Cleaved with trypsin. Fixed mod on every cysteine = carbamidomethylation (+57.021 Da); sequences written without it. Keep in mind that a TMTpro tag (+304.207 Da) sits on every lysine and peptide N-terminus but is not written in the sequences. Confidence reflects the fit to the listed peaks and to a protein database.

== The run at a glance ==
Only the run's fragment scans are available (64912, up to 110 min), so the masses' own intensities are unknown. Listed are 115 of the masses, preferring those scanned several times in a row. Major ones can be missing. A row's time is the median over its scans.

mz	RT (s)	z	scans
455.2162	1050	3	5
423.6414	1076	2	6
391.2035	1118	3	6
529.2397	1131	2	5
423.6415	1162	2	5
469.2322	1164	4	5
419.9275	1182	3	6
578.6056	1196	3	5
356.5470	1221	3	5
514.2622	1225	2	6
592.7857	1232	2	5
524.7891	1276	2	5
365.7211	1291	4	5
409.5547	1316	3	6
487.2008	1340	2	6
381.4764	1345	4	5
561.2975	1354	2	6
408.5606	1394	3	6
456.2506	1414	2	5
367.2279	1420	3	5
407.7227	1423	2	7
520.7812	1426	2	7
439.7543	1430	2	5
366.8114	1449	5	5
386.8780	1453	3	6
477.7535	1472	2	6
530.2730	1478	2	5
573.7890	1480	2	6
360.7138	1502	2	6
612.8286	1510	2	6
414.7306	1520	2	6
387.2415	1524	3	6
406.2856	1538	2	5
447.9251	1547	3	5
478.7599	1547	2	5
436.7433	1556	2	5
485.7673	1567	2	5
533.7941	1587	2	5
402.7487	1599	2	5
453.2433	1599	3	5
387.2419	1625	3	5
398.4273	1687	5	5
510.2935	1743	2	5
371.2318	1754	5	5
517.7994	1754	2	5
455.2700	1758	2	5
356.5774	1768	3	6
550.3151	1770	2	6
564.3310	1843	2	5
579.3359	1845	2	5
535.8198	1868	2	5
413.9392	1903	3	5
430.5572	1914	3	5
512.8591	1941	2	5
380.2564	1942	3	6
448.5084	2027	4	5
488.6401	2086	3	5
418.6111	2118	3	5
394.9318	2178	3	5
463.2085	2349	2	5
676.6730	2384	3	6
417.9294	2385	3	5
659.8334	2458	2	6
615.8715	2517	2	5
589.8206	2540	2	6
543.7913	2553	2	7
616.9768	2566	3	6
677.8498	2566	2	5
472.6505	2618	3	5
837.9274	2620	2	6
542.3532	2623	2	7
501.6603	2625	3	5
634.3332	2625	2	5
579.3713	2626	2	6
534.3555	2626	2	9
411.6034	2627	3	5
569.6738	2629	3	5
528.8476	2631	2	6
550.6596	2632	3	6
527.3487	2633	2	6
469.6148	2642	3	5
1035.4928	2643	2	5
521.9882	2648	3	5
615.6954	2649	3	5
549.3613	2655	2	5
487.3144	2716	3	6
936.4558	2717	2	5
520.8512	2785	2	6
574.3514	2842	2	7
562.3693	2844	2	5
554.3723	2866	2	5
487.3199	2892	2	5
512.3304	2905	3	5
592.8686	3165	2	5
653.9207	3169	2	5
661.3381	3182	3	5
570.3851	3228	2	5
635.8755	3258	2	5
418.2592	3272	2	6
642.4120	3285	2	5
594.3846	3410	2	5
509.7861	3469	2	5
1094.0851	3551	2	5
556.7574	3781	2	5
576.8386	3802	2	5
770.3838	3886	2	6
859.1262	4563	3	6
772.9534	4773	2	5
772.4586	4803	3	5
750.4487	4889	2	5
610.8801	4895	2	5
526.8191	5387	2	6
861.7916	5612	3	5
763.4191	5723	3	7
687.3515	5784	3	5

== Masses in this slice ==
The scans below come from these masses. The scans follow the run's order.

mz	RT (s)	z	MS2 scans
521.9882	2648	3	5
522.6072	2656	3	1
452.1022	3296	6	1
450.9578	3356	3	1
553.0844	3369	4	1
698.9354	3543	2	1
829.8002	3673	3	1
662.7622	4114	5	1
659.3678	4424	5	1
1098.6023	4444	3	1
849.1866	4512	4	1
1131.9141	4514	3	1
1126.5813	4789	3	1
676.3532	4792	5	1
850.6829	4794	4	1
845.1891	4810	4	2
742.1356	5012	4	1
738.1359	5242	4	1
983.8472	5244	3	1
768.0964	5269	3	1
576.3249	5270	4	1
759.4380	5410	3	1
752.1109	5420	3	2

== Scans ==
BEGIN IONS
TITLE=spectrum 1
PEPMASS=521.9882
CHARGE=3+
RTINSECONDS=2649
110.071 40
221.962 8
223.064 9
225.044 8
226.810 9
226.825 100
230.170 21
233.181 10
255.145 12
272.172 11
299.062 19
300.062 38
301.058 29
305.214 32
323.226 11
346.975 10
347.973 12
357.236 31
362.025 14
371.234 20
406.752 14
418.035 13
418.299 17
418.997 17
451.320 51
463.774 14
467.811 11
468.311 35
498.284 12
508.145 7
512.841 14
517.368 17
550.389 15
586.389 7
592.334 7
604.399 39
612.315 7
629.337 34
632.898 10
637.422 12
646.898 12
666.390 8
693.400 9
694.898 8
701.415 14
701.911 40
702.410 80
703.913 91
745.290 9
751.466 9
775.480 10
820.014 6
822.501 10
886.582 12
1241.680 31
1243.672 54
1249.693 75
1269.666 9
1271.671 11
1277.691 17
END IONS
First choice: LVSHANSVK as its M+1 isotope
Match confidence: 0.99
Also possible: none in contention
Annotated peaks:
| m/z | ion |
|---|---|
| 451.32 | y1 |
| 110.07 | H immonium |
| 604.40 | b3 |
| 305.21 | whole tag |
| 371.23 | b4(2+) |
| 517.37 | b2 |
| 418.30 | b1 |
| 550.39 | y2 |
| 406.75 | b5(2+) |
| 463.77 | b6(2+) |
| 637.42 | y3 |
| 498.28 | b7-H2O(2+) |
| 822.50 | y5 |
| 751.47 | y4 |
| 586.39 | b3-H2O |

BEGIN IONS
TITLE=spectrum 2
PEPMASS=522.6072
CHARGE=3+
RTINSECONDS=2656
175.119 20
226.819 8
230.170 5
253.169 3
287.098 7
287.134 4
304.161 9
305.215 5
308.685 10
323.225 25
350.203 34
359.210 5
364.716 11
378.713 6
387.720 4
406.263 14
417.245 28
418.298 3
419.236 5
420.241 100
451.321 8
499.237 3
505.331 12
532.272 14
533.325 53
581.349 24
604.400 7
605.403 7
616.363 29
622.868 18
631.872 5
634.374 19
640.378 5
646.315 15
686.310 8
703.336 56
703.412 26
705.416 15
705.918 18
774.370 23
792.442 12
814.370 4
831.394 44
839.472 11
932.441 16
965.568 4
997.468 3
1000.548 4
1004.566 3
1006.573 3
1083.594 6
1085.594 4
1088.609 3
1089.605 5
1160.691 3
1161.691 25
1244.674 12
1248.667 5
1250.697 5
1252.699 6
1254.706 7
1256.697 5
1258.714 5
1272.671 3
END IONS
First choice: DITTGAGNDIER
Match confidence: 0.99
Also possible: none in contention
Annotated peaks:
| m/z | ion |
|---|---|
| 420.24 | b1 |
| 703.34 | y6 |
| 533.33 | b2 |
| 831.39 | y8 |
| 616.36 | b3-H2O |
| 417.25 | y3 |
| 774.37 | y7 |
| 175.12 | y1 |
| 634.37 | b3 |
| 932.44 | y9 |
| 646.32 | y5 |
| 532.27 | y4 |
| 792.44 | b5 |
| 505.33 | a2 |
| 304.16 | y2 |
| 686.31 | y6-NH3 |
| 287.10 | internal GND |
| 305.22 | whole tag |
| 287.13 | y2-NH3 |
| 814.37 | y8-NH3 |

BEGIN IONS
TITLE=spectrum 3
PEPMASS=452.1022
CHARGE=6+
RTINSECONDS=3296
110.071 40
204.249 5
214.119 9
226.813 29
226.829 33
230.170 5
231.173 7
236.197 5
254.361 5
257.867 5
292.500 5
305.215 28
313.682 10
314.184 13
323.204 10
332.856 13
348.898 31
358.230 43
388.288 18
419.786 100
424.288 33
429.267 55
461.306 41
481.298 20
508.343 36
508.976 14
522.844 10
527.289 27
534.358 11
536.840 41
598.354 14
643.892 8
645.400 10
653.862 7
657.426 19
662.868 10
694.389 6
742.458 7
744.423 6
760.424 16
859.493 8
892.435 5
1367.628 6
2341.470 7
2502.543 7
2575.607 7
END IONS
First choice: no confident match

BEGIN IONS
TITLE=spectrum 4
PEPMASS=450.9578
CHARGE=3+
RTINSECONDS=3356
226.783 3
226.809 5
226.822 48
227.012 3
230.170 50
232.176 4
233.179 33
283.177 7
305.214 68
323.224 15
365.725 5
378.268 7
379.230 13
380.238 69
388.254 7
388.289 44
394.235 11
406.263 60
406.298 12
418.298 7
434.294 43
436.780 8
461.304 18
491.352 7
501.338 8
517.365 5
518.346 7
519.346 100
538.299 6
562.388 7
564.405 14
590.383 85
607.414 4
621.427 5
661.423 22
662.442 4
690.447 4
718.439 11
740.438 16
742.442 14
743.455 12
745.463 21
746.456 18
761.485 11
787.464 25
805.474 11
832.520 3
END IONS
First choice: TLAAS(-h2o)GIK
Match confidence: 0.90
Also possible: none in contention
Annotated peaks:
| m/z | ion |
|---|---|
| 519.35 | b2 |
| 590.38 | b3 |
| 305.21 | whole tag |
| 406.26 | b1 |
| 434.29 | y1-NH3 |
| 787.46 | b6 |
| 661.42 | b4 |
| 564.41 | y2 |
| 761.49 | y5 |
| 501.34 | b2-H2O |
| 562.39 | a3 |
| 491.35 | a2 |
| 378.27 | a1 |
| 621.43 | y3 |
| 690.45 | y4 |
| 832.52 | y6 |

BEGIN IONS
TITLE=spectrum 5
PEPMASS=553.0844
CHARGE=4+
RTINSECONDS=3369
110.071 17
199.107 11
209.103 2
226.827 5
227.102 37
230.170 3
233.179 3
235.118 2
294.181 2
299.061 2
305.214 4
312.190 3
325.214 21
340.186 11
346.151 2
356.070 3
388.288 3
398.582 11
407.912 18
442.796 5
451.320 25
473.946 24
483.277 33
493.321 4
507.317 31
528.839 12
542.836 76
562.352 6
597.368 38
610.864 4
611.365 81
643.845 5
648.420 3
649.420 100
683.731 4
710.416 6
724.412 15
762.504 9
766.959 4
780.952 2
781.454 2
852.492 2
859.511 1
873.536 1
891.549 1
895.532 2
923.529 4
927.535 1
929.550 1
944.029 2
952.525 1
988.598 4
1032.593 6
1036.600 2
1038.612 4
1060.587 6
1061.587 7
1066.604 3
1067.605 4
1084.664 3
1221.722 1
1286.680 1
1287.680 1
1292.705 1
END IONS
First choice: FKEAHPEIPTK
Match confidence: 0.99
Also possible: none in contention
Annotated peaks:
| m/z | ion |
|---|---|
| 649.42 | y3 |
| 611.37 | b5(2+) |
| 542.84 | b4(2+) |
| 227.10 | internal PE |
| 483.28 | b7(3+) |
| 507.32 | b3(2+) |
| 451.32 | y1 |
| 325.21 | y3(2+) |
| 407.91 | b5(3+) |
| 110.07 | H immonium |
| 724.41 | b7(2+) |
| 199.11 | internal PT |
| 340.19 | internal PEI |
| 762.50 | y4 |
| 562.35 | internal KE |
| 442.80 | b2(2+) |
| 988.60 | y6 |
| 305.21 | whole tag |
| 1084.66 | b4 |
| 312.19 | internal IPT |
| 781.45 | b8(2+) isotope |
| 780.95 | b8(2+) |
| 209.10 | internal AH |
| 235.12 | internal HP |
| 294.18 | internal IPT-H2O |
| 891.55 | y5 |
| 873.54 | y5-H2O |
| 1221.72 | b5 |

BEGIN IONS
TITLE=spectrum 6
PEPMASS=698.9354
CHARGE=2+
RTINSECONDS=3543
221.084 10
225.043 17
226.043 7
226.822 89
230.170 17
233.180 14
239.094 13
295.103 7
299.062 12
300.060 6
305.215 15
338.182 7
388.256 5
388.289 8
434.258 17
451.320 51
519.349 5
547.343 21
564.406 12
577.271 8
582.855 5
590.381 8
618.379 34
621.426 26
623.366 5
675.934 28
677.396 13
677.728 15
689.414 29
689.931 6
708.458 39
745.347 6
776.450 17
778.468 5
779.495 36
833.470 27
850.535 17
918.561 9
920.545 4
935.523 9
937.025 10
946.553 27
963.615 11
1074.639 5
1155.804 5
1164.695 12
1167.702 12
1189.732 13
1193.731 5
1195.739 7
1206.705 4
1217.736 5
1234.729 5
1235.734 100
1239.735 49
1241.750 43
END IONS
Relative to scan 4, the neutral mass is about 46.00 Da heavier. Shared peaks include scan 4's y2 and y3. Moved by the same mass: scan 4's b6 to 833.47.
First choice: T(fo)LAASGIK
Match confidence: 0.90
Also possible: none in contention
Annotated peaks:
| m/z | ion |
|---|---|
| 451.32 | y1 |
| 708.46 | y4 |
| 779.50 | y5 |
| 618.38 | b3 |
| 689.41 | b4 |
| 946.55 | b7 |
| 833.47 | b6 |
| 621.43 | y3 |
| 547.34 | b2 |
| 850.54 | y6 |
| 776.45 | b5 |
| 434.26 | b1 |
| 305.22 | whole tag |
| 564.41 | y2 |
| 963.62 | y7 |
| 918.56 | a7 |
| 590.38 | a3 |
| 689.93 | prec-H2O(2+) |
| 519.35 | a2 |

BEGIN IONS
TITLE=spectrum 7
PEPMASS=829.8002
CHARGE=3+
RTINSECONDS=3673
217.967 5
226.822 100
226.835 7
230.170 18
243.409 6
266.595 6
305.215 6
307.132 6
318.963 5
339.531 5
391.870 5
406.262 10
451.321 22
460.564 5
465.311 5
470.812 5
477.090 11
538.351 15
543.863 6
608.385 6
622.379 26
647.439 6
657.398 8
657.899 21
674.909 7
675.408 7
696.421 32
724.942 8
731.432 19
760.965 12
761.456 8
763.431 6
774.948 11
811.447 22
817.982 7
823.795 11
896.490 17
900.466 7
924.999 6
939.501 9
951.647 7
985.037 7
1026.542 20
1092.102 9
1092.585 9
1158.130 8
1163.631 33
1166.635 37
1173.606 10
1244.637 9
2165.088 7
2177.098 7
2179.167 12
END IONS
First choice: TLKYEAFSQDGTSK
Match confidence: 0.99
Also possible: none in contention
Annotated peaks:
| m/z | ion |
|---|---|
| 696.42 | y4 |
| 622.38 | b5(2+) |
| 811.45 | y5 |
| 451.32 | y1 |
| 657.90 | b6(2+) |
| 1026.54 | y7 |
| 731.43 | b7(2+) |
| 896.49 | b10(2+) |
| 538.35 | y2 |
| 774.95 | b8(2+) |
| 823.80 | prec-H2O(3+) |
| 406.26 | b1 |
| 1173.61 | y8 |
| 939.50 | y6 |
| 1244.64 | y9 |
| 985.04 | y12(2+) |
| 951.65 | b3 |
| 925.00 | b11(2+) |
| 305.22 | whole tag |

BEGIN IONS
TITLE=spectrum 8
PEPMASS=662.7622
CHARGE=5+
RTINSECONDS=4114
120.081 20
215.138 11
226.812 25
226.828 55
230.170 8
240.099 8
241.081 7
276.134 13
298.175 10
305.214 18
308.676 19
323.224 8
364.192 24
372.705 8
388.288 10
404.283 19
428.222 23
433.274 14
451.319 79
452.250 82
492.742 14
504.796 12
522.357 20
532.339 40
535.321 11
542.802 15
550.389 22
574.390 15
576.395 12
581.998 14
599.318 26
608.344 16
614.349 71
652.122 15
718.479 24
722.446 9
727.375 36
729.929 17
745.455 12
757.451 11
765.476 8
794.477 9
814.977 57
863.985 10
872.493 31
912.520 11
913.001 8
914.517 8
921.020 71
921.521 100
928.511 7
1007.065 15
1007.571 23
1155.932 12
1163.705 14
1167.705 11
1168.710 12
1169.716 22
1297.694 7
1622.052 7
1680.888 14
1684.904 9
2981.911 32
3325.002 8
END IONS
First choice: M(ox)FQQEVTITAPN(deam)GLHTRPAAQFVK
Match confidence: 0.90
Also possible: none in contention
Annotated peaks:
| m/z | ion |
|---|---|
| 921.52 | y14(2+) isotope |
| 452.25 | b1 |
| 451.32 | y1 |
| 614.35 | y14(3+) |
| 921.02 | y14(2+) |
| 814.98 | y12(2+) |
| 727.38 | b3 |
| 872.49 | y13(2+) |
| 599.32 | b2 |
| 1007.57 | y16(2+) isotope |
| 550.39 | y2 |
| 120.08 | F immonium |
| 305.21 | whole tag |
| 729.93 | y10(2+) |
| 1007.07 | y16(2+) |
| 582.00 | y13(3+) |
| 276.13 | internal FQ |
| 535.32 | b2-CH4SO |
| 215.14 | internal TI |
| 863.99 | y13-NH3(2+) |

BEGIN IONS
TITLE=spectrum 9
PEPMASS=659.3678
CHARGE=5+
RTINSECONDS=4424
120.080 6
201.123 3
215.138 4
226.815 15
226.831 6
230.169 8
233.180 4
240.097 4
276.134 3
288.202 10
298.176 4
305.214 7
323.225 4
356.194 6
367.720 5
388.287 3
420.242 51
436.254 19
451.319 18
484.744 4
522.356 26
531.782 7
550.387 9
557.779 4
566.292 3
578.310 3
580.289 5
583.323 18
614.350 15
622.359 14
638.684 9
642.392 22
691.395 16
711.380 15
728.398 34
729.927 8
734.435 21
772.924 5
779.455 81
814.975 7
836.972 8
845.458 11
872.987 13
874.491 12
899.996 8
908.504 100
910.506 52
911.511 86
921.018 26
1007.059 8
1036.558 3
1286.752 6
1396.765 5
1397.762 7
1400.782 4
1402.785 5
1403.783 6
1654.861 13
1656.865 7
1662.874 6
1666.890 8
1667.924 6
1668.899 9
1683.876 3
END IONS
Relative to scan 8, the neutral mass is about 16.97 Da lighter. The peaks in common include scan 8's y1, y2, y10(2+) and y12(2+).
First choice: MFQQEVTITAPNGLHTRPAAQFVK
Match confidence: 0.90
Also possible: none in contention
Annotated peaks:
| m/z | ion |
|---|---|
| 436.25 | b1 |
| 451.32 | y1 |
| 583.32 | b2 |
| 711.38 | b3 |
| 550.39 | y2 |
| 729.93 | y10(2+) |
| 814.98 | y12(2+) |
| 305.21 | whole tag |
| 120.08 | F immonium |

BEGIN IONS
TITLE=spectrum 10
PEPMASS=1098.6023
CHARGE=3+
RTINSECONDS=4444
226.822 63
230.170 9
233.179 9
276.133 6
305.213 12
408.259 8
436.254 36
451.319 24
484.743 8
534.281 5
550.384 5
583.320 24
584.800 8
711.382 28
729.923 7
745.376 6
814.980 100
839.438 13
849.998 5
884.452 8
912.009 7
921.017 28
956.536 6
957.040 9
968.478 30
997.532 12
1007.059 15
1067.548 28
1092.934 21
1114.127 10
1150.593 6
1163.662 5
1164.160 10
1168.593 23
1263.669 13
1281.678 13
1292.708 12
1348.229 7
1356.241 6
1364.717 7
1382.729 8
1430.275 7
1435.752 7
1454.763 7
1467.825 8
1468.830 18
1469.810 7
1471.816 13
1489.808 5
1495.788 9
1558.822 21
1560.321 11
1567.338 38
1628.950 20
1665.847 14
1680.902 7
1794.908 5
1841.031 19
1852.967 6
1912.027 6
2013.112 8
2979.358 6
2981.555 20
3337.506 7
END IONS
Compared with scan 9, the neutral mass is about 0.98 Da heavier. Recurring here: that scan's b1, b2, b3, y1, y2, y10(2+) and y12(2+).
First choice: MFQQEVTITAPN(deam)GLHTRPAAQFVK
Match confidence: 0.99
Also possible: none in contention
Annotated peaks:
| m/z | ion |
|---|---|
| 814.98 | y12(2+) |
| 436.25 | b1 |
| 968.48 | b5 |
| 711.38 | b3 |
| 1067.55 | b6 |
| 921.02 | y14(2+) |
| 583.32 | b2 |
| 451.32 | y1 |
| 1168.59 | b7 |
| 1092.93 | prec-NH3(3+) |
| 1628.95 | y12 |
| 1841.03 | y14 |
| 1007.06 | y16(2+) |
| 1665.85 | b12 |
| 839.44 | b4 |
| 1263.67 | b8-H2O |
| 1281.68 | b8 |
| 305.21 | whole tag |
| 1164.16 | y19(2+) isotope |
| 1114.13 | y18(2+) |
| 957.04 | y15(2+) isotope |
| 408.26 | a1 |
| 2013.11 | y16 |
| 1382.73 | b9 |
| 912.01 | y14-H2O(2+) |
| 729.92 | y10(2+) |
| 1364.72 | b9-H2O |
| 1435.75 | b10-H2O |
| 956.54 | y15(2+) |
| 1150.59 | b7-H2O |
| 1356.24 | y22(2+) |
| 276.13 | internal FQ |
| 550.38 | y2 |
| 1163.66 | y19(2+) |

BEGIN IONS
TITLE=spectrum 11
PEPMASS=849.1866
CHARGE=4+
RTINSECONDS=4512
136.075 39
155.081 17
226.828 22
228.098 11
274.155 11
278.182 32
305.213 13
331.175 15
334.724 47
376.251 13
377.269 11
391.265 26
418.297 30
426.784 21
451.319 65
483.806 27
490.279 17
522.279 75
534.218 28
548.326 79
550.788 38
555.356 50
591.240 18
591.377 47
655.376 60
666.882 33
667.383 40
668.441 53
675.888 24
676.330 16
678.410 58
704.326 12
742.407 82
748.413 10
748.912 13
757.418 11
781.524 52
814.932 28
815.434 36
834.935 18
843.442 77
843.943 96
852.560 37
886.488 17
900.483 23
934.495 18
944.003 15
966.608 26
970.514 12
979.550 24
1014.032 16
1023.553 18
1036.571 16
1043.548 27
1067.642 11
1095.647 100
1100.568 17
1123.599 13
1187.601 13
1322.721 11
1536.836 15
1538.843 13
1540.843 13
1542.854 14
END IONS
First choice: LHLIANEPGTYDGISASYSGPGFSGM(ox)K
Match confidence: 0.99
Also possible: none in contention
Annotated peaks:
| m/z | ion |
|---|---|
| 1095.65 | b7 |
| 843.94 | b13(2+) isotope |
| 742.41 | y4 |
| 548.33 | b7(2+) |
| 843.44 | b13(2+) |
| 522.28 | y7(2+) |
| 451.32 | y1 |
| 655.38 | y3 |
| 678.41 | y4-CH4SO |
| 668.44 | b3 |
| 781.52 | b4 |
| 555.36 | b2 |
| 591.38 | y3-CH4SO |
| 334.72 | b3(2+) |
| 667.38 | b10-H2O(2+) isotope |
| 136.08 | Y immonium |
| 550.79 | y8(2+) |
| 852.56 | b5 |
| 815.43 | b12(2+) isotope |
| 666.88 | b10-H2O(2+) |
| 278.18 | b2(2+) |
| 418.30 | b1 |
| 534.22 | internal PGTYD |
| 814.93 | b12(2+) |
| 1043.55 | y7 |
| 483.81 | b6(2+) |
| 391.27 | b4(2+) |
| 966.61 | b6 |
| 675.89 | b10(2+) |
| 979.55 | y7-CH4SO |
| 426.78 | b5(2+) |
| 834.94 | b13-NH3(2+) |
| 934.50 | b15-H2O(2+) |
| 591.24 | internal PGTYDG |
| 1100.57 | y8 |
| 155.08 | internal PG |
| 490.28 | y7-CH4SO(2+) |
| 1036.57 | y8-CH4SO |
| 305.21 | whole tag |
| 1123.60 | y9-CH4SO |
| 1187.60 | y9 |
| 748.91 | b11-NH3(2+) |
| 970.51 | b16-NH3(2+) |
| 757.42 | b11(2+) |
| 748.41 | b11-H2O(2+) |

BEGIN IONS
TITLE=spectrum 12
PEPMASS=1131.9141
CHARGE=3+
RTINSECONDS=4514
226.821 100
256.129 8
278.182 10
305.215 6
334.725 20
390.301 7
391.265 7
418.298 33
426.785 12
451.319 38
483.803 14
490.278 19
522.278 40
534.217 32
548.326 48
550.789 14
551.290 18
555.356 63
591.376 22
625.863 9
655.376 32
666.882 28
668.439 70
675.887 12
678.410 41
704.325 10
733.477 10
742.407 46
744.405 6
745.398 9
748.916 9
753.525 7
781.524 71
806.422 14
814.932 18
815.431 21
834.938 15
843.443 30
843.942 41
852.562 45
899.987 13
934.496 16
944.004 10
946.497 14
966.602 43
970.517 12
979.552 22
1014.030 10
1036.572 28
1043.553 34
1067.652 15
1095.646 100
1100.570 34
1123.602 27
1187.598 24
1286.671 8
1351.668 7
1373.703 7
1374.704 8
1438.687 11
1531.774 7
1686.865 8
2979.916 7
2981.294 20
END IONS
Same neutral mass as scan 11, at another charge and at about the same time. The peaks in common include that scan's y1, y3, y4, y7, y7(2+), y8, y8(2+) and y9.
First choice: LHLIANEPGTYDGISASYSGPGFSGM(ox)K
Match confidence: 0.99
Also possible: none in contention
Annotated peaks:
| m/z | ion |
|---|---|
| 1095.65 | b7 |
| 781.52 | b4 |
| 668.44 | b3 |
| 555.36 | b2 |
| 548.33 | b7(2+) |
| 742.41 | y4 |
| 852.56 | b5 |
| 966.60 | b6 |
| 678.41 | y4-CH4SO |
| 843.94 | b13(2+) isotope |
| 522.28 | y7(2+) |
| 451.32 | y1 |
| 1100.57 | y8 |
| 1043.55 | y7 |
| 418.30 | b1 |
| 655.38 | y3 |
| 534.22 | internal PGTYD |
| 843.44 | b13(2+) |
| 1036.57 | y8-CH4SO |
| 666.88 | b10-H2O(2+) |
| 1123.60 | y9-CH4SO |
| 1187.60 | y9 |
| 591.38 | y3-CH4SO |
| 979.55 | y7-CH4SO |
| 815.43 | b12(2+) isotope |
| 334.73 | b3(2+) |
| 490.28 | y7-CH4SO(2+) |
| 814.93 | b12(2+) |
| 551.29 | y8(2+) isotope |
| 934.50 | b15-H2O(2+) |
| 1067.65 | a7 |
| 946.50 | y6 |
| 483.80 | b6(2+) |
| 806.42 | b12-NH3(2+) |
| 550.79 | y8(2+) |
| 899.99 | b14(2+) |
| 675.89 | b10(2+) |
| 426.79 | b5(2+) |
| 1014.03 | b17-NH3(2+) |
| 278.18 | b2(2+) |
| 1374.70 | y11-CH4SO isotope |
| 1286.67 | y10-CH4SO |
| 256.13 | internal PGT |
| 390.30 | a1 |
| 1373.70 | y11-CH4SO |
| 1531.77 | y13-CH4SO |
| 391.27 | b4(2+) |
| 753.53 | a4 |
| 305.22 | whole tag |

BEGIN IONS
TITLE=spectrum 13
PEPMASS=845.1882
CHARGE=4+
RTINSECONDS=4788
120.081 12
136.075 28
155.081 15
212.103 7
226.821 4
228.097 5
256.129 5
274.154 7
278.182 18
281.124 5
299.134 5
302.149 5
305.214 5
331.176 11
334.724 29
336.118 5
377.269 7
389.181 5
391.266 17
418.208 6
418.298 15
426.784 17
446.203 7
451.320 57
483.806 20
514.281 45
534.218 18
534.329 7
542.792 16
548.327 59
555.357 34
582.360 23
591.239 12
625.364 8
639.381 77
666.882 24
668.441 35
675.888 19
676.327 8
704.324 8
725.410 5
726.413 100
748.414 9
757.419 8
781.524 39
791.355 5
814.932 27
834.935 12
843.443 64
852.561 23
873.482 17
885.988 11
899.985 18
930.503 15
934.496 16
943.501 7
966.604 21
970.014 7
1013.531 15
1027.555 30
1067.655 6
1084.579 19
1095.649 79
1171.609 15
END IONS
Compared with scan 11, this peptide measures about 15.99 Da lighter. Recurring here: that scan's b6(2+), b7, b7(2+), b10(2+), b11(2+), b12(2+), b13(2+) and y1. Moved by the same mass, divided by the ion's charge: scan 11's y3 to 639.38, y4 to 726.41, y7 to 1027.56, y7(2+) to 514.28, y8 to 1084.58.
First choice: LHLIANEPGTYDGISASYSGPGFSGMK
Match confidence: 0.99
Also possible: none in contention
Annotated peaks:
| m/z | ion |
|---|---|
| 726.41 | y4 |
| 1095.65 | b7 |
| 639.38 | y3 |
| 843.44 | b13(2+) |
| 548.33 | b7(2+) |
| 451.32 | y1 |
| 514.28 | y7(2+) |
| 781.52 | b4 |
| 668.44 | b3 |
| 555.36 | b2 |
| 1027.56 | y7 |
| 334.72 | b3(2+) |
| 136.08 | Y immonium |
| 814.93 | b12(2+) |
| 666.88 | b10-H2O(2+) |
| 582.36 | y2 |
| 852.56 | b5 |
| 966.60 | b6 |
| 483.81 | b6(2+) |
| 675.89 | b10(2+) |
| 1084.58 | y8 |
| 278.18 | b2(2+) |
| 534.22 | internal PGTYD |
| 899.99 | b14(2+) |
| 873.48 | y5 |
| 426.78 | b5(2+) |
| 391.27 | b4(2+) |
| 542.79 | y8(2+) |
| 934.50 | b15-H2O(2+) |
| 930.50 | y6 |
| 1171.61 | y9 |
| 418.30 | b1 |
| 1013.53 | b17-H2O(2+) |
| 155.08 | internal PG |
| 591.24 | internal PGTYDG |
| 120.08 | F immonium |
| 834.94 | b13-NH3(2+) |
| 748.41 | b11-H2O(2+) |
| 757.42 | b11(2+) |
| 625.36 | b9(2+) |
| 970.01 | b16-H2O(2+) |
| 212.10 | internal GPG |
| 943.50 | b15(2+) |
| 446.20 | internal PGFSG |
| 1067.66 | a7 |
| 302.15 | internal PGF |
| 305.21 | whole tag |
| 256.13 | internal PGT |
| 299.13 | internal SGPG |
| 336.12 | internal YDG |
| 389.18 | internal PGFS |

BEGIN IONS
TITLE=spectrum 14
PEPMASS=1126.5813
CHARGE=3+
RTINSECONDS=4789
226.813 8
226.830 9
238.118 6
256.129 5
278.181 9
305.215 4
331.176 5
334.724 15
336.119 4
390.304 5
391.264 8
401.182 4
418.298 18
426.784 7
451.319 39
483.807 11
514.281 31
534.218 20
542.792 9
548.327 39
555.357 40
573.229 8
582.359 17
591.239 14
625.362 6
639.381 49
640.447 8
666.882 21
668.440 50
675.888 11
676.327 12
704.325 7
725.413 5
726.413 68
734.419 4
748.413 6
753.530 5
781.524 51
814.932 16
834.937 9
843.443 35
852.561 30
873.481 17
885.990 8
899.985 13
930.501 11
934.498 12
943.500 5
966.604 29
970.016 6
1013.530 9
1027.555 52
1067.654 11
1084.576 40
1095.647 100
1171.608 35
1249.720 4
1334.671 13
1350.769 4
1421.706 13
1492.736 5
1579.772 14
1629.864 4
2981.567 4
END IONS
Same neutral mass as scan 13, at another charge and at about the same time. Shared peaks include scan 13's y4, y5, y6, y7, y7(2+), y8, y8(2+) and y9.
First choice: LHLIANEPGTYDGISASYSGPGFSGMK
Match confidence: 0.99
Also possible: none in contention
Annotated peaks:
| m/z | ion |
|---|---|
| 1095.65 | b7 |
| 726.41 | y4 |
| 1027.56 | y7 |
| 781.52 | b4 |
| 668.44 | b3 |
| 639.38 | y3 |
| 1084.58 | y8 |
| 555.36 | b2 |
| 451.32 | y1 |
| 548.33 | b7(2+) |
| 1171.61 | y9 |
| 843.44 | b13(2+) |
| 514.28 | y7(2+) |
| 852.56 | b5 |
| 966.60 | b6 |
| 666.88 | b10-H2O(2+) |
| 534.22 | internal PGTYD |
| 418.30 | b1 |
| 873.48 | y5 |
| 582.36 | y2 |
| 814.93 | b12(2+) |
| 334.72 | b3(2+) |
| 591.24 | internal PGTYDG |
| 1579.77 | y13 |
| 1421.71 | y11 |
| 899.99 | b14(2+) |
| 1334.67 | y10 |
| 934.50 | b15-H2O(2+) |
| 930.50 | y6 |
| 675.89 | b10(2+) |
| 483.81 | b6(2+) |
| 1067.65 | a7 |
| 542.79 | y8(2+) |
| 278.18 | b2(2+) |
| 1013.53 | b17-H2O(2+) |
| 834.94 | b13-NH3(2+) |
| 640.45 | a3 |
| 391.26 | b4(2+) |
| 426.78 | b5(2+) |
| 970.02 | b16-H2O(2+) |
| 748.41 | b11-H2O(2+) |
| 625.36 | b9(2+) |
| 238.12 | internal PGT-H2O |
| 753.53 | a4 |
| 1492.74 | y12 |
| 943.50 | b15(2+) |
| 256.13 | internal PGT |
| 390.30 | a1 |
| 1249.72 | b9 |
| 336.12 | internal YDG |
| 1350.77 | b10 |
| 305.22 | whole tag |

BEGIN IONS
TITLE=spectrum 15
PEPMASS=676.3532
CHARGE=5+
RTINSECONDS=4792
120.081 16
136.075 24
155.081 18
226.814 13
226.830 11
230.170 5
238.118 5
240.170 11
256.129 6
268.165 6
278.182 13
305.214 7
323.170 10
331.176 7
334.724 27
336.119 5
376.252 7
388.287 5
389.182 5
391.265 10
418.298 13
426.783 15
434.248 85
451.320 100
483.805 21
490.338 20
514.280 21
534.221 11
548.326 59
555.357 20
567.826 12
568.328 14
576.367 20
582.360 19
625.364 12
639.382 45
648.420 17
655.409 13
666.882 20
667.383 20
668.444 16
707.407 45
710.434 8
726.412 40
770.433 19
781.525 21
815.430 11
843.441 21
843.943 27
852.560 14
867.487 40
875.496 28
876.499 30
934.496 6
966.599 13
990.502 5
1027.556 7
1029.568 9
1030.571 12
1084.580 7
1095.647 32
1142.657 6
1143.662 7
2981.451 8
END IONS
Same neutral mass as scan 13, at another charge and at about the same time. The peaks in common include scan 13's b13(2+), y1, y2, y3, y4, y7, y7(2+) and y8.
First choice: LHLIANEPGTYDGISASYSGPGFSGMK
Match confidence: 0.99
Also possible: none in contention
Annotated peaks:
| m/z | ion |
|---|---|
| 451.32 | y1 |
| 548.33 | b7(2+) |
| 639.38 | y3 |
| 726.41 | y4 |
| 1095.65 | b7 |
| 843.94 | b13(2+) isotope |
| 334.72 | b3(2+) |
| 136.08 | Y immonium |
| 483.81 | b6(2+) |
| 514.28 | y7(2+) |
| 781.53 | b4 |
| 843.44 | b13(2+) |
| 667.38 | b10-H2O(2+) isotope |
| 555.36 | b2 |
| 666.88 | b10-H2O(2+) |
| 582.36 | y2 |
| 155.08 | internal PG |
| 120.08 | F immonium |
| 668.44 | b3 |
| 426.78 | b5(2+) |
| 852.56 | b5 |
| 966.60 | b6 |
| 278.18 | b2(2+) |
| 418.30 | b1 |
| 625.36 | b9(2+) |
| 534.22 | internal PGTYD |
| 391.27 | b4(2+) |
| 305.21 | whole tag |
| 1027.56 | y7 |
| 1084.58 | y8 |
| 256.13 | internal PGT |
| 934.50 | b15-H2O(2+) |
| 336.12 | internal YDG |
| 238.12 | internal PGT-H2O |
| 389.18 | internal PGFS |

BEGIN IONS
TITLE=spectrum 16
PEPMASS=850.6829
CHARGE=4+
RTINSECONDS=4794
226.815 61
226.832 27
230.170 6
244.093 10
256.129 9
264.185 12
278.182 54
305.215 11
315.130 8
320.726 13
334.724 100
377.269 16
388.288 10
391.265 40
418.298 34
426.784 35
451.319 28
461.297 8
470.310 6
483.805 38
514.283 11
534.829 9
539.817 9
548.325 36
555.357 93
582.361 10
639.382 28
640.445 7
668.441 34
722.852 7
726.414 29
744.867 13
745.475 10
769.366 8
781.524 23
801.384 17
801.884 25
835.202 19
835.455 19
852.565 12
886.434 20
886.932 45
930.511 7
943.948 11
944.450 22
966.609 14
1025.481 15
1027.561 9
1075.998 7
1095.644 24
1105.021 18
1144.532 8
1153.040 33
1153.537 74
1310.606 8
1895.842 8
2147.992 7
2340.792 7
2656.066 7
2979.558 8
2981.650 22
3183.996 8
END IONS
First choice: none found

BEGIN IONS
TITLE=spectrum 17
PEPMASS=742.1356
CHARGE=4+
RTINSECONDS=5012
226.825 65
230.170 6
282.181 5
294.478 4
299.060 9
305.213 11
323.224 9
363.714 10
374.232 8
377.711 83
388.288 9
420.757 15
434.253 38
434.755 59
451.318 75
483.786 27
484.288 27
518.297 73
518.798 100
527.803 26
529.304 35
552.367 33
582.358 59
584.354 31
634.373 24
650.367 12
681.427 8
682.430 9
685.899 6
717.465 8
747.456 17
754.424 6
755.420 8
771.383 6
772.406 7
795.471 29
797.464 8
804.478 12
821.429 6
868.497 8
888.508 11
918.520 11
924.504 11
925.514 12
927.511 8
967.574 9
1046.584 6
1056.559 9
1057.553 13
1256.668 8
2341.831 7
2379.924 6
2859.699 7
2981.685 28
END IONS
First choice: LSELGNQYSNNVLDATM(ox)GWTK
Match confidence: 0.90
Also possible: none in contention
Annotated peaks:
| m/z | ion |
|---|---|
| 451.32 | y1 |
| 552.37 | y2 |
| 795.47 | y4 |
| 634.37 | b3 |
| 747.46 | b4 |
| 804.48 | b5 |
| 305.21 | whole tag |
| 918.52 | b6 |
| 1046.58 | b7 |

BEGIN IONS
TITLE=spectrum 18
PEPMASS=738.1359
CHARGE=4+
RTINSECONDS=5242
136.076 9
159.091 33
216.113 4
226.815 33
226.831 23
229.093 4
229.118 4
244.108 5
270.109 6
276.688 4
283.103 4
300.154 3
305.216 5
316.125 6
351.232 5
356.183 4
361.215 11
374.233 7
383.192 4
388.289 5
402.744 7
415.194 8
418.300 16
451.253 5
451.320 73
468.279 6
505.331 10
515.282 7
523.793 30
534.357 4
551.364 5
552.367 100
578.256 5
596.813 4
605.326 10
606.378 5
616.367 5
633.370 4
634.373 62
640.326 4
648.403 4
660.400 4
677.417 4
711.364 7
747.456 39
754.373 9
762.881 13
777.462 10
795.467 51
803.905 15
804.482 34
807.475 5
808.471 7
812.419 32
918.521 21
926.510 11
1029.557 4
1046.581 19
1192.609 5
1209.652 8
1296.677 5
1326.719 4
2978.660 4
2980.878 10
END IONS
Compared with scan 17, this peptide measures about 16.00 Da lighter. Shared peaks include scan 17's b3, b4, b5, b6, b7, y1, y2 and y4.
First choice: LSELGNQYSNNVLDATMGWTK
Match confidence: 0.99
Also possible: none in contention
Annotated peaks:
| m/z | ion |
|---|---|
| 552.37 | y2 |
| 451.32 | y1 |
| 634.37 | b3 |
| 795.47 | y4 |
| 747.46 | b4 |
| 804.48 | b5 |
| 159.09 | W immonium |
| 918.52 | b6 |
| 1046.58 | b7 |
| 418.30 | b1 |
| 926.51 | y5 |
| 361.22 | y3-NH3(2+) |
| 505.33 | b2 |
| 777.46 | y4-H2O |
| 136.08 | Y immonium |
| 1209.65 | b8 |
| 415.19 | internal SNNV |
| 316.13 | internal SNN |
| 1192.61 | b8-NH3 |
| 606.38 | a3 |
| 244.11 | internal GW |
| 1296.68 | b9 |
| 305.22 | whole tag |
| 616.37 | b3-H2O |
| 276.69 | y2(2+) |
| 1326.72 | y9 |
| 1029.56 | b7-NH3 |
| 534.36 | y2-H2O |
| 229.12 | internal LD |
| 216.11 | internal GW-CO |
| 229.09 | internal NN |
| 300.15 | internal ELG |

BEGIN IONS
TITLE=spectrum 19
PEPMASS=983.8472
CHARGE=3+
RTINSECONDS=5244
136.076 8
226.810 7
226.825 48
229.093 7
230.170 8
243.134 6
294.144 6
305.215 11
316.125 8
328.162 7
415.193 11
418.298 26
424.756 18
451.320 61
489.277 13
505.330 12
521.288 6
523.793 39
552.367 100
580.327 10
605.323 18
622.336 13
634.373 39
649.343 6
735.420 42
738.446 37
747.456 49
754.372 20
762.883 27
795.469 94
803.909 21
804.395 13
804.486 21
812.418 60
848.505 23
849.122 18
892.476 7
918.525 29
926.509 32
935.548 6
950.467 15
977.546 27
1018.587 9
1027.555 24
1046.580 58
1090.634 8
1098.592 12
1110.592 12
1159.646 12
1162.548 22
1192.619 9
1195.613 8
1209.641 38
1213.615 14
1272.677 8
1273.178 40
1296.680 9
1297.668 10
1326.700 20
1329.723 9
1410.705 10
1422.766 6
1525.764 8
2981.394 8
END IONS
The same neutral mass as scan 18, in a different charge state and at about the same time. Recurring here: scan 18's b7, b8, b9, y1, y2, y4, y5 and y9.
First choice: LSELGNQYSNNVLDATMGWTK
Match confidence: 0.99
Also possible: none in contention
Annotated peaks:
| m/z | ion |
|---|---|
| 552.37 | y2 |
| 795.47 | y4 |
| 451.32 | y1 |
| 1046.58 | b7 |
| 747.46 | b4 |
| 634.37 | b3 |
| 1209.64 | b8 |
| 738.45 | y3 |
| 926.51 | y5 |
| 918.53 | b6 |
| 418.30 | b1 |
| 1027.56 | y6 |
| 1326.70 | y9 |
| 1213.62 | y8 |
| 1098.59 | y7 |
| 505.33 | b2 |
| 415.19 | internal SNNV |
| 305.22 | whole tag |
| 1410.71 | b10 |
| 1018.59 | a7 |
| 1192.62 | b8-NH3 |
| 1296.68 | b9 |
| 136.08 | Y immonium |
| 316.13 | internal SNN |
| 1195.61 | y8-H2O |
| 229.09 | internal NN |
| 328.16 | internal NNV |
| 243.13 | internal EL |

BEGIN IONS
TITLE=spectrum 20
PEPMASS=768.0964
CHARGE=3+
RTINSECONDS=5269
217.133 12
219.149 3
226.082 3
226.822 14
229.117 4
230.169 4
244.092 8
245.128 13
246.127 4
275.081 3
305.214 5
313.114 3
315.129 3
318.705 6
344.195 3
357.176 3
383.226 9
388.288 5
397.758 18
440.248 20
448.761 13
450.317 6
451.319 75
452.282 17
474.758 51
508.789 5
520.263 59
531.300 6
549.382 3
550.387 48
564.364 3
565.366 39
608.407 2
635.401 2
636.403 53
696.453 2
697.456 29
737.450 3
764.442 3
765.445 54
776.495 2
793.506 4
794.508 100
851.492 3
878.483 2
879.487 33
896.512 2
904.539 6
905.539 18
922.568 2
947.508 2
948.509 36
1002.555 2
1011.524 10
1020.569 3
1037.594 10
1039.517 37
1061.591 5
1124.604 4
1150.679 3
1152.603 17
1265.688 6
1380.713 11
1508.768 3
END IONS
First choice: FLAENCLLDQPFVK
Match confidence: 0.99
Also possible: none in contention
Annotated peaks:
| m/z | ion |
|---|---|
| 794.51 | y4 |
| 451.32 | y1 |
| 765.45 | b4 |
| 636.40 | b3 |
| 550.39 | y2 |
| 565.37 | b2 |
| 1039.52 | b6 |
| 879.49 | b5 |
| 697.46 | y3 |
| 905.54 | y5-NH3 |
| 397.76 | y4(2+) |
| 1152.60 | b7 |
| 452.28 | b1 |
| 245.13 | internal PF |
| 217.13 | internal PF-CO |
| 1380.71 | b9 |
| 1011.52 | a6 |
| 1037.59 | y6 |
| 244.09 | internal EN |
| 1265.69 | b8 |
| 305.21 | whole tag |
| 229.12 | internal LD |
| 1124.60 | a7 |
| 275.08 | internal NC |
| 226.08 | internal EN-H2O |
| 737.45 | a4 |
| 1508.77 | b10 |
| 315.13 | internal AEN |
| 357.18 | internal LDQ |
| 1150.68 | y7 |
| 344.20 | internal PFV |
| 851.49 | a5 |
| 1020.57 | y6-NH3 |
| 776.50 | y4-H2O |
| 922.57 | y5 |
| 608.41 | a3 |

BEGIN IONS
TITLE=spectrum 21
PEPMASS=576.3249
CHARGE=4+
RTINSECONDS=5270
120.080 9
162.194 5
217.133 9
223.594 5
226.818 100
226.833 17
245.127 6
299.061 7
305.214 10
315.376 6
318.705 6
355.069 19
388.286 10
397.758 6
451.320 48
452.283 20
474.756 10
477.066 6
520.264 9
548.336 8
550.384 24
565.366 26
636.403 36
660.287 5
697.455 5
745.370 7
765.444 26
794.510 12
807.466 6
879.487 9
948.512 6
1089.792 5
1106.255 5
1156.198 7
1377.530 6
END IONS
The same neutral mass as scan 20, in a different charge state and at about the same time. The peaks in common include scan 20's b3, b4, b5, y1, y2, y3, y4 and y4(2+).
First choice: FLAENCLLDQPFVK
Match confidence: 0.99
Also possible: none in contention
Annotated peaks:
| m/z | ion |
|---|---|
| 451.32 | y1 |
| 636.40 | b3 |
| 565.37 | b2 |
| 765.44 | b4 |
| 550.38 | y2 |
| 452.28 | b1 |
| 794.51 | y4 |
| 305.21 | whole tag |
| 120.08 | F immonium |
| 879.49 | b5 |
| 217.13 | internal PF-CO |
| 245.13 | internal PF |
| 397.76 | y4(2+) |
| 697.46 | y3 |

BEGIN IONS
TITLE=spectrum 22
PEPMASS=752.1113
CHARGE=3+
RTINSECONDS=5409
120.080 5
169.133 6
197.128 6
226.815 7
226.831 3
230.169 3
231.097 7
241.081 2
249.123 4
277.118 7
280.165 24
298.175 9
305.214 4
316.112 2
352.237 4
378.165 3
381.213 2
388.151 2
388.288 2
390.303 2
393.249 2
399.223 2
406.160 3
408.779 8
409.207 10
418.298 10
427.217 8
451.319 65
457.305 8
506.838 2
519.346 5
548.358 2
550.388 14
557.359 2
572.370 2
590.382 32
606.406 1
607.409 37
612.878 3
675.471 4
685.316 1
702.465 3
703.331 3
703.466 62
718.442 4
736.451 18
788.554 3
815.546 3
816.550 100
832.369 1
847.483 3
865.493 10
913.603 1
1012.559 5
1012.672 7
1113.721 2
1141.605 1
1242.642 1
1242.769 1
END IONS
First choice: ITAILPVTEFEEGVK
Match confidence: 0.99
Also possible: none in contention
Annotated peaks:
| m/z | ion |
|---|---|
| 816.55 | b5 |
| 451.32 | y1 |
| 703.47 | b4 |
| 607.41 | y3 |
| 590.38 | b3 |
| 280.17 | internal PVT-H2O |
| 736.45 | y4 |
| 550.39 | y2 |
| 418.30 | b1 |
| 865.49 | y5 |
| 298.18 | internal PVT |
| 427.22 | internal PVTE |
| 1012.67 | b7 |
| 277.12 | internal EF |
| 231.10 | internal TE |
| 169.13 | internal PV-CO |
| 197.13 | internal PV |
| 519.35 | b2 |
| 1012.56 | y6 |
| 120.08 | F immonium |
| 249.12 | internal EF-CO |
| 675.47 | a4 |
| 718.44 | y4-H2O |
| 305.21 | whole tag |
| 406.16 | internal EFE |
| 378.17 | internal TEF |
| 703.33 | internal PVTEFE |
| 788.55 | a5 |
| 847.48 | y5-H2O |
| 572.37 | b3-H2O |
| 390.30 | a1 |
| 1113.72 | b8 |
| 388.15 | internal EFE-H2O |
| 316.11 | internal EEG |
| 1242.77 | b9 |
| 1242.64 | y8 |
| 1141.61 | y7 |
| 913.60 | b6 |

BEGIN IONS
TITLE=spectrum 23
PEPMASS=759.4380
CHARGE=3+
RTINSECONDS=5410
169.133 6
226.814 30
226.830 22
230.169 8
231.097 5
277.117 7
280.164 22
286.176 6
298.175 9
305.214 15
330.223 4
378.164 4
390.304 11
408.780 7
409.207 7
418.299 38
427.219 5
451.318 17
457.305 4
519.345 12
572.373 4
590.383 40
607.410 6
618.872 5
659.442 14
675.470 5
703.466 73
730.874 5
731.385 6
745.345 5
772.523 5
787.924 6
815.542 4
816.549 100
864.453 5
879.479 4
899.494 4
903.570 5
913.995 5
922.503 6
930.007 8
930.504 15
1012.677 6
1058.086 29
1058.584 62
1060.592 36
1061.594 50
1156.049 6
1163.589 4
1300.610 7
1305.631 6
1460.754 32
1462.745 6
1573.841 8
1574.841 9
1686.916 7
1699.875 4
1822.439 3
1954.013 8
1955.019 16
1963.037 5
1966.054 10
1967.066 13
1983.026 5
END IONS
Relative to scan 22, the neutral mass is about 21.98 Da heavier. Recurring here: scan 22's b1, b2, b3, b4, b5, b7, y1 and y3. Shifted by that mass: that scan's y7 to 1163.59.
First choice: ITAILPVTEFEEGVK and a sodium ion in place of a proton (+21.982 Da), position not fixed by the fragments
Match confidence: 0.90
Also possible: none in contention
Annotated peaks:
| m/z | ion |
|---|---|
| 816.55 | b5 |
| 703.47 | b4 |
| 590.38 | b3 |
| 418.30 | b1 |
| 1460.75 | y10 |
| 280.16 | internal PVT-H2O |
| 451.32 | y1 |
| 305.21 | whole tag |
| 930.50 | y14(2+) isotope |
| 519.35 | b2 |
| 390.30 | a1 |
| 298.18 | internal PVT |
| 1574.84 | y11 isotope |
| 1573.84 | y11 |
| 930.01 | y14(2+) |
| 277.12 | internal EF |
| 1686.92 | y12 |
| 607.41 | y3 |
| 1012.68 | b7 |
| 286.18 | internal TAI |
| 675.47 | a4 |
| 427.22 | internal PVTE |
| 730.87 | y10(2+) |
| 231.10 | internal TE |
| 879.48 | y13(2+) |
| 378.16 | internal TEF |
| 572.37 | b3-H2O |
| 1163.59 | y7 |

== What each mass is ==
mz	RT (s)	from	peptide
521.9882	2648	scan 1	LVSHANSVK as its M+1 isotope
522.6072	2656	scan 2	DITTGAGNDIER
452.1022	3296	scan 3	no label
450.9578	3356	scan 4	TLAAS(-h2o)GIK
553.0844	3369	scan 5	FKEAHPEIPTK
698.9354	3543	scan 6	T(fo)LAASGIK
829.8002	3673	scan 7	TLKYEAFSQDGTSK
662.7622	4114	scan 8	M(ox)FQQEVTITAPN(deam)GLHTRPAAQFVK
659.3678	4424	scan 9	MFQQEVTITAPNGLHTRPAAQFVK
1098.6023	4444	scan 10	MFQQEVTITAPN(deam)GLHTRPAAQFVK
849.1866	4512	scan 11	LHLIANEPGTYDGISASYSGPGFSGM(ox)K
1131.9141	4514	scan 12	LHLIANEPGTYDGISASYSGPGFSGM(ox)K
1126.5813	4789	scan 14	LHLIANEPGTYDGISASYSGPGFSGMK
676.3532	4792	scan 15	LHLIANEPGTYDGISASYSGPGFSGMK
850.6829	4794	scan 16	no label
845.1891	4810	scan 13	LHLIANEPGTYDGISASYSGPGFSGMK
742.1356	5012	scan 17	LSELGNQYSNNVLDATM(ox)GWTK
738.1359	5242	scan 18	LSELGNQYSNNVLDATMGWTK
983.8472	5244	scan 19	LSELGNQYSNNVLDATMGWTK
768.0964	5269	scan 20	FLAENCLLDQPFVK
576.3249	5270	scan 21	FLAENCLLDQPFVK
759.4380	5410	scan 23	ITAILPVTEFEEGVK plus a sodium ion in place of a proton (+21.982 Da), site not determined
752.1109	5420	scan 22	ITAILPVTEFEEGVK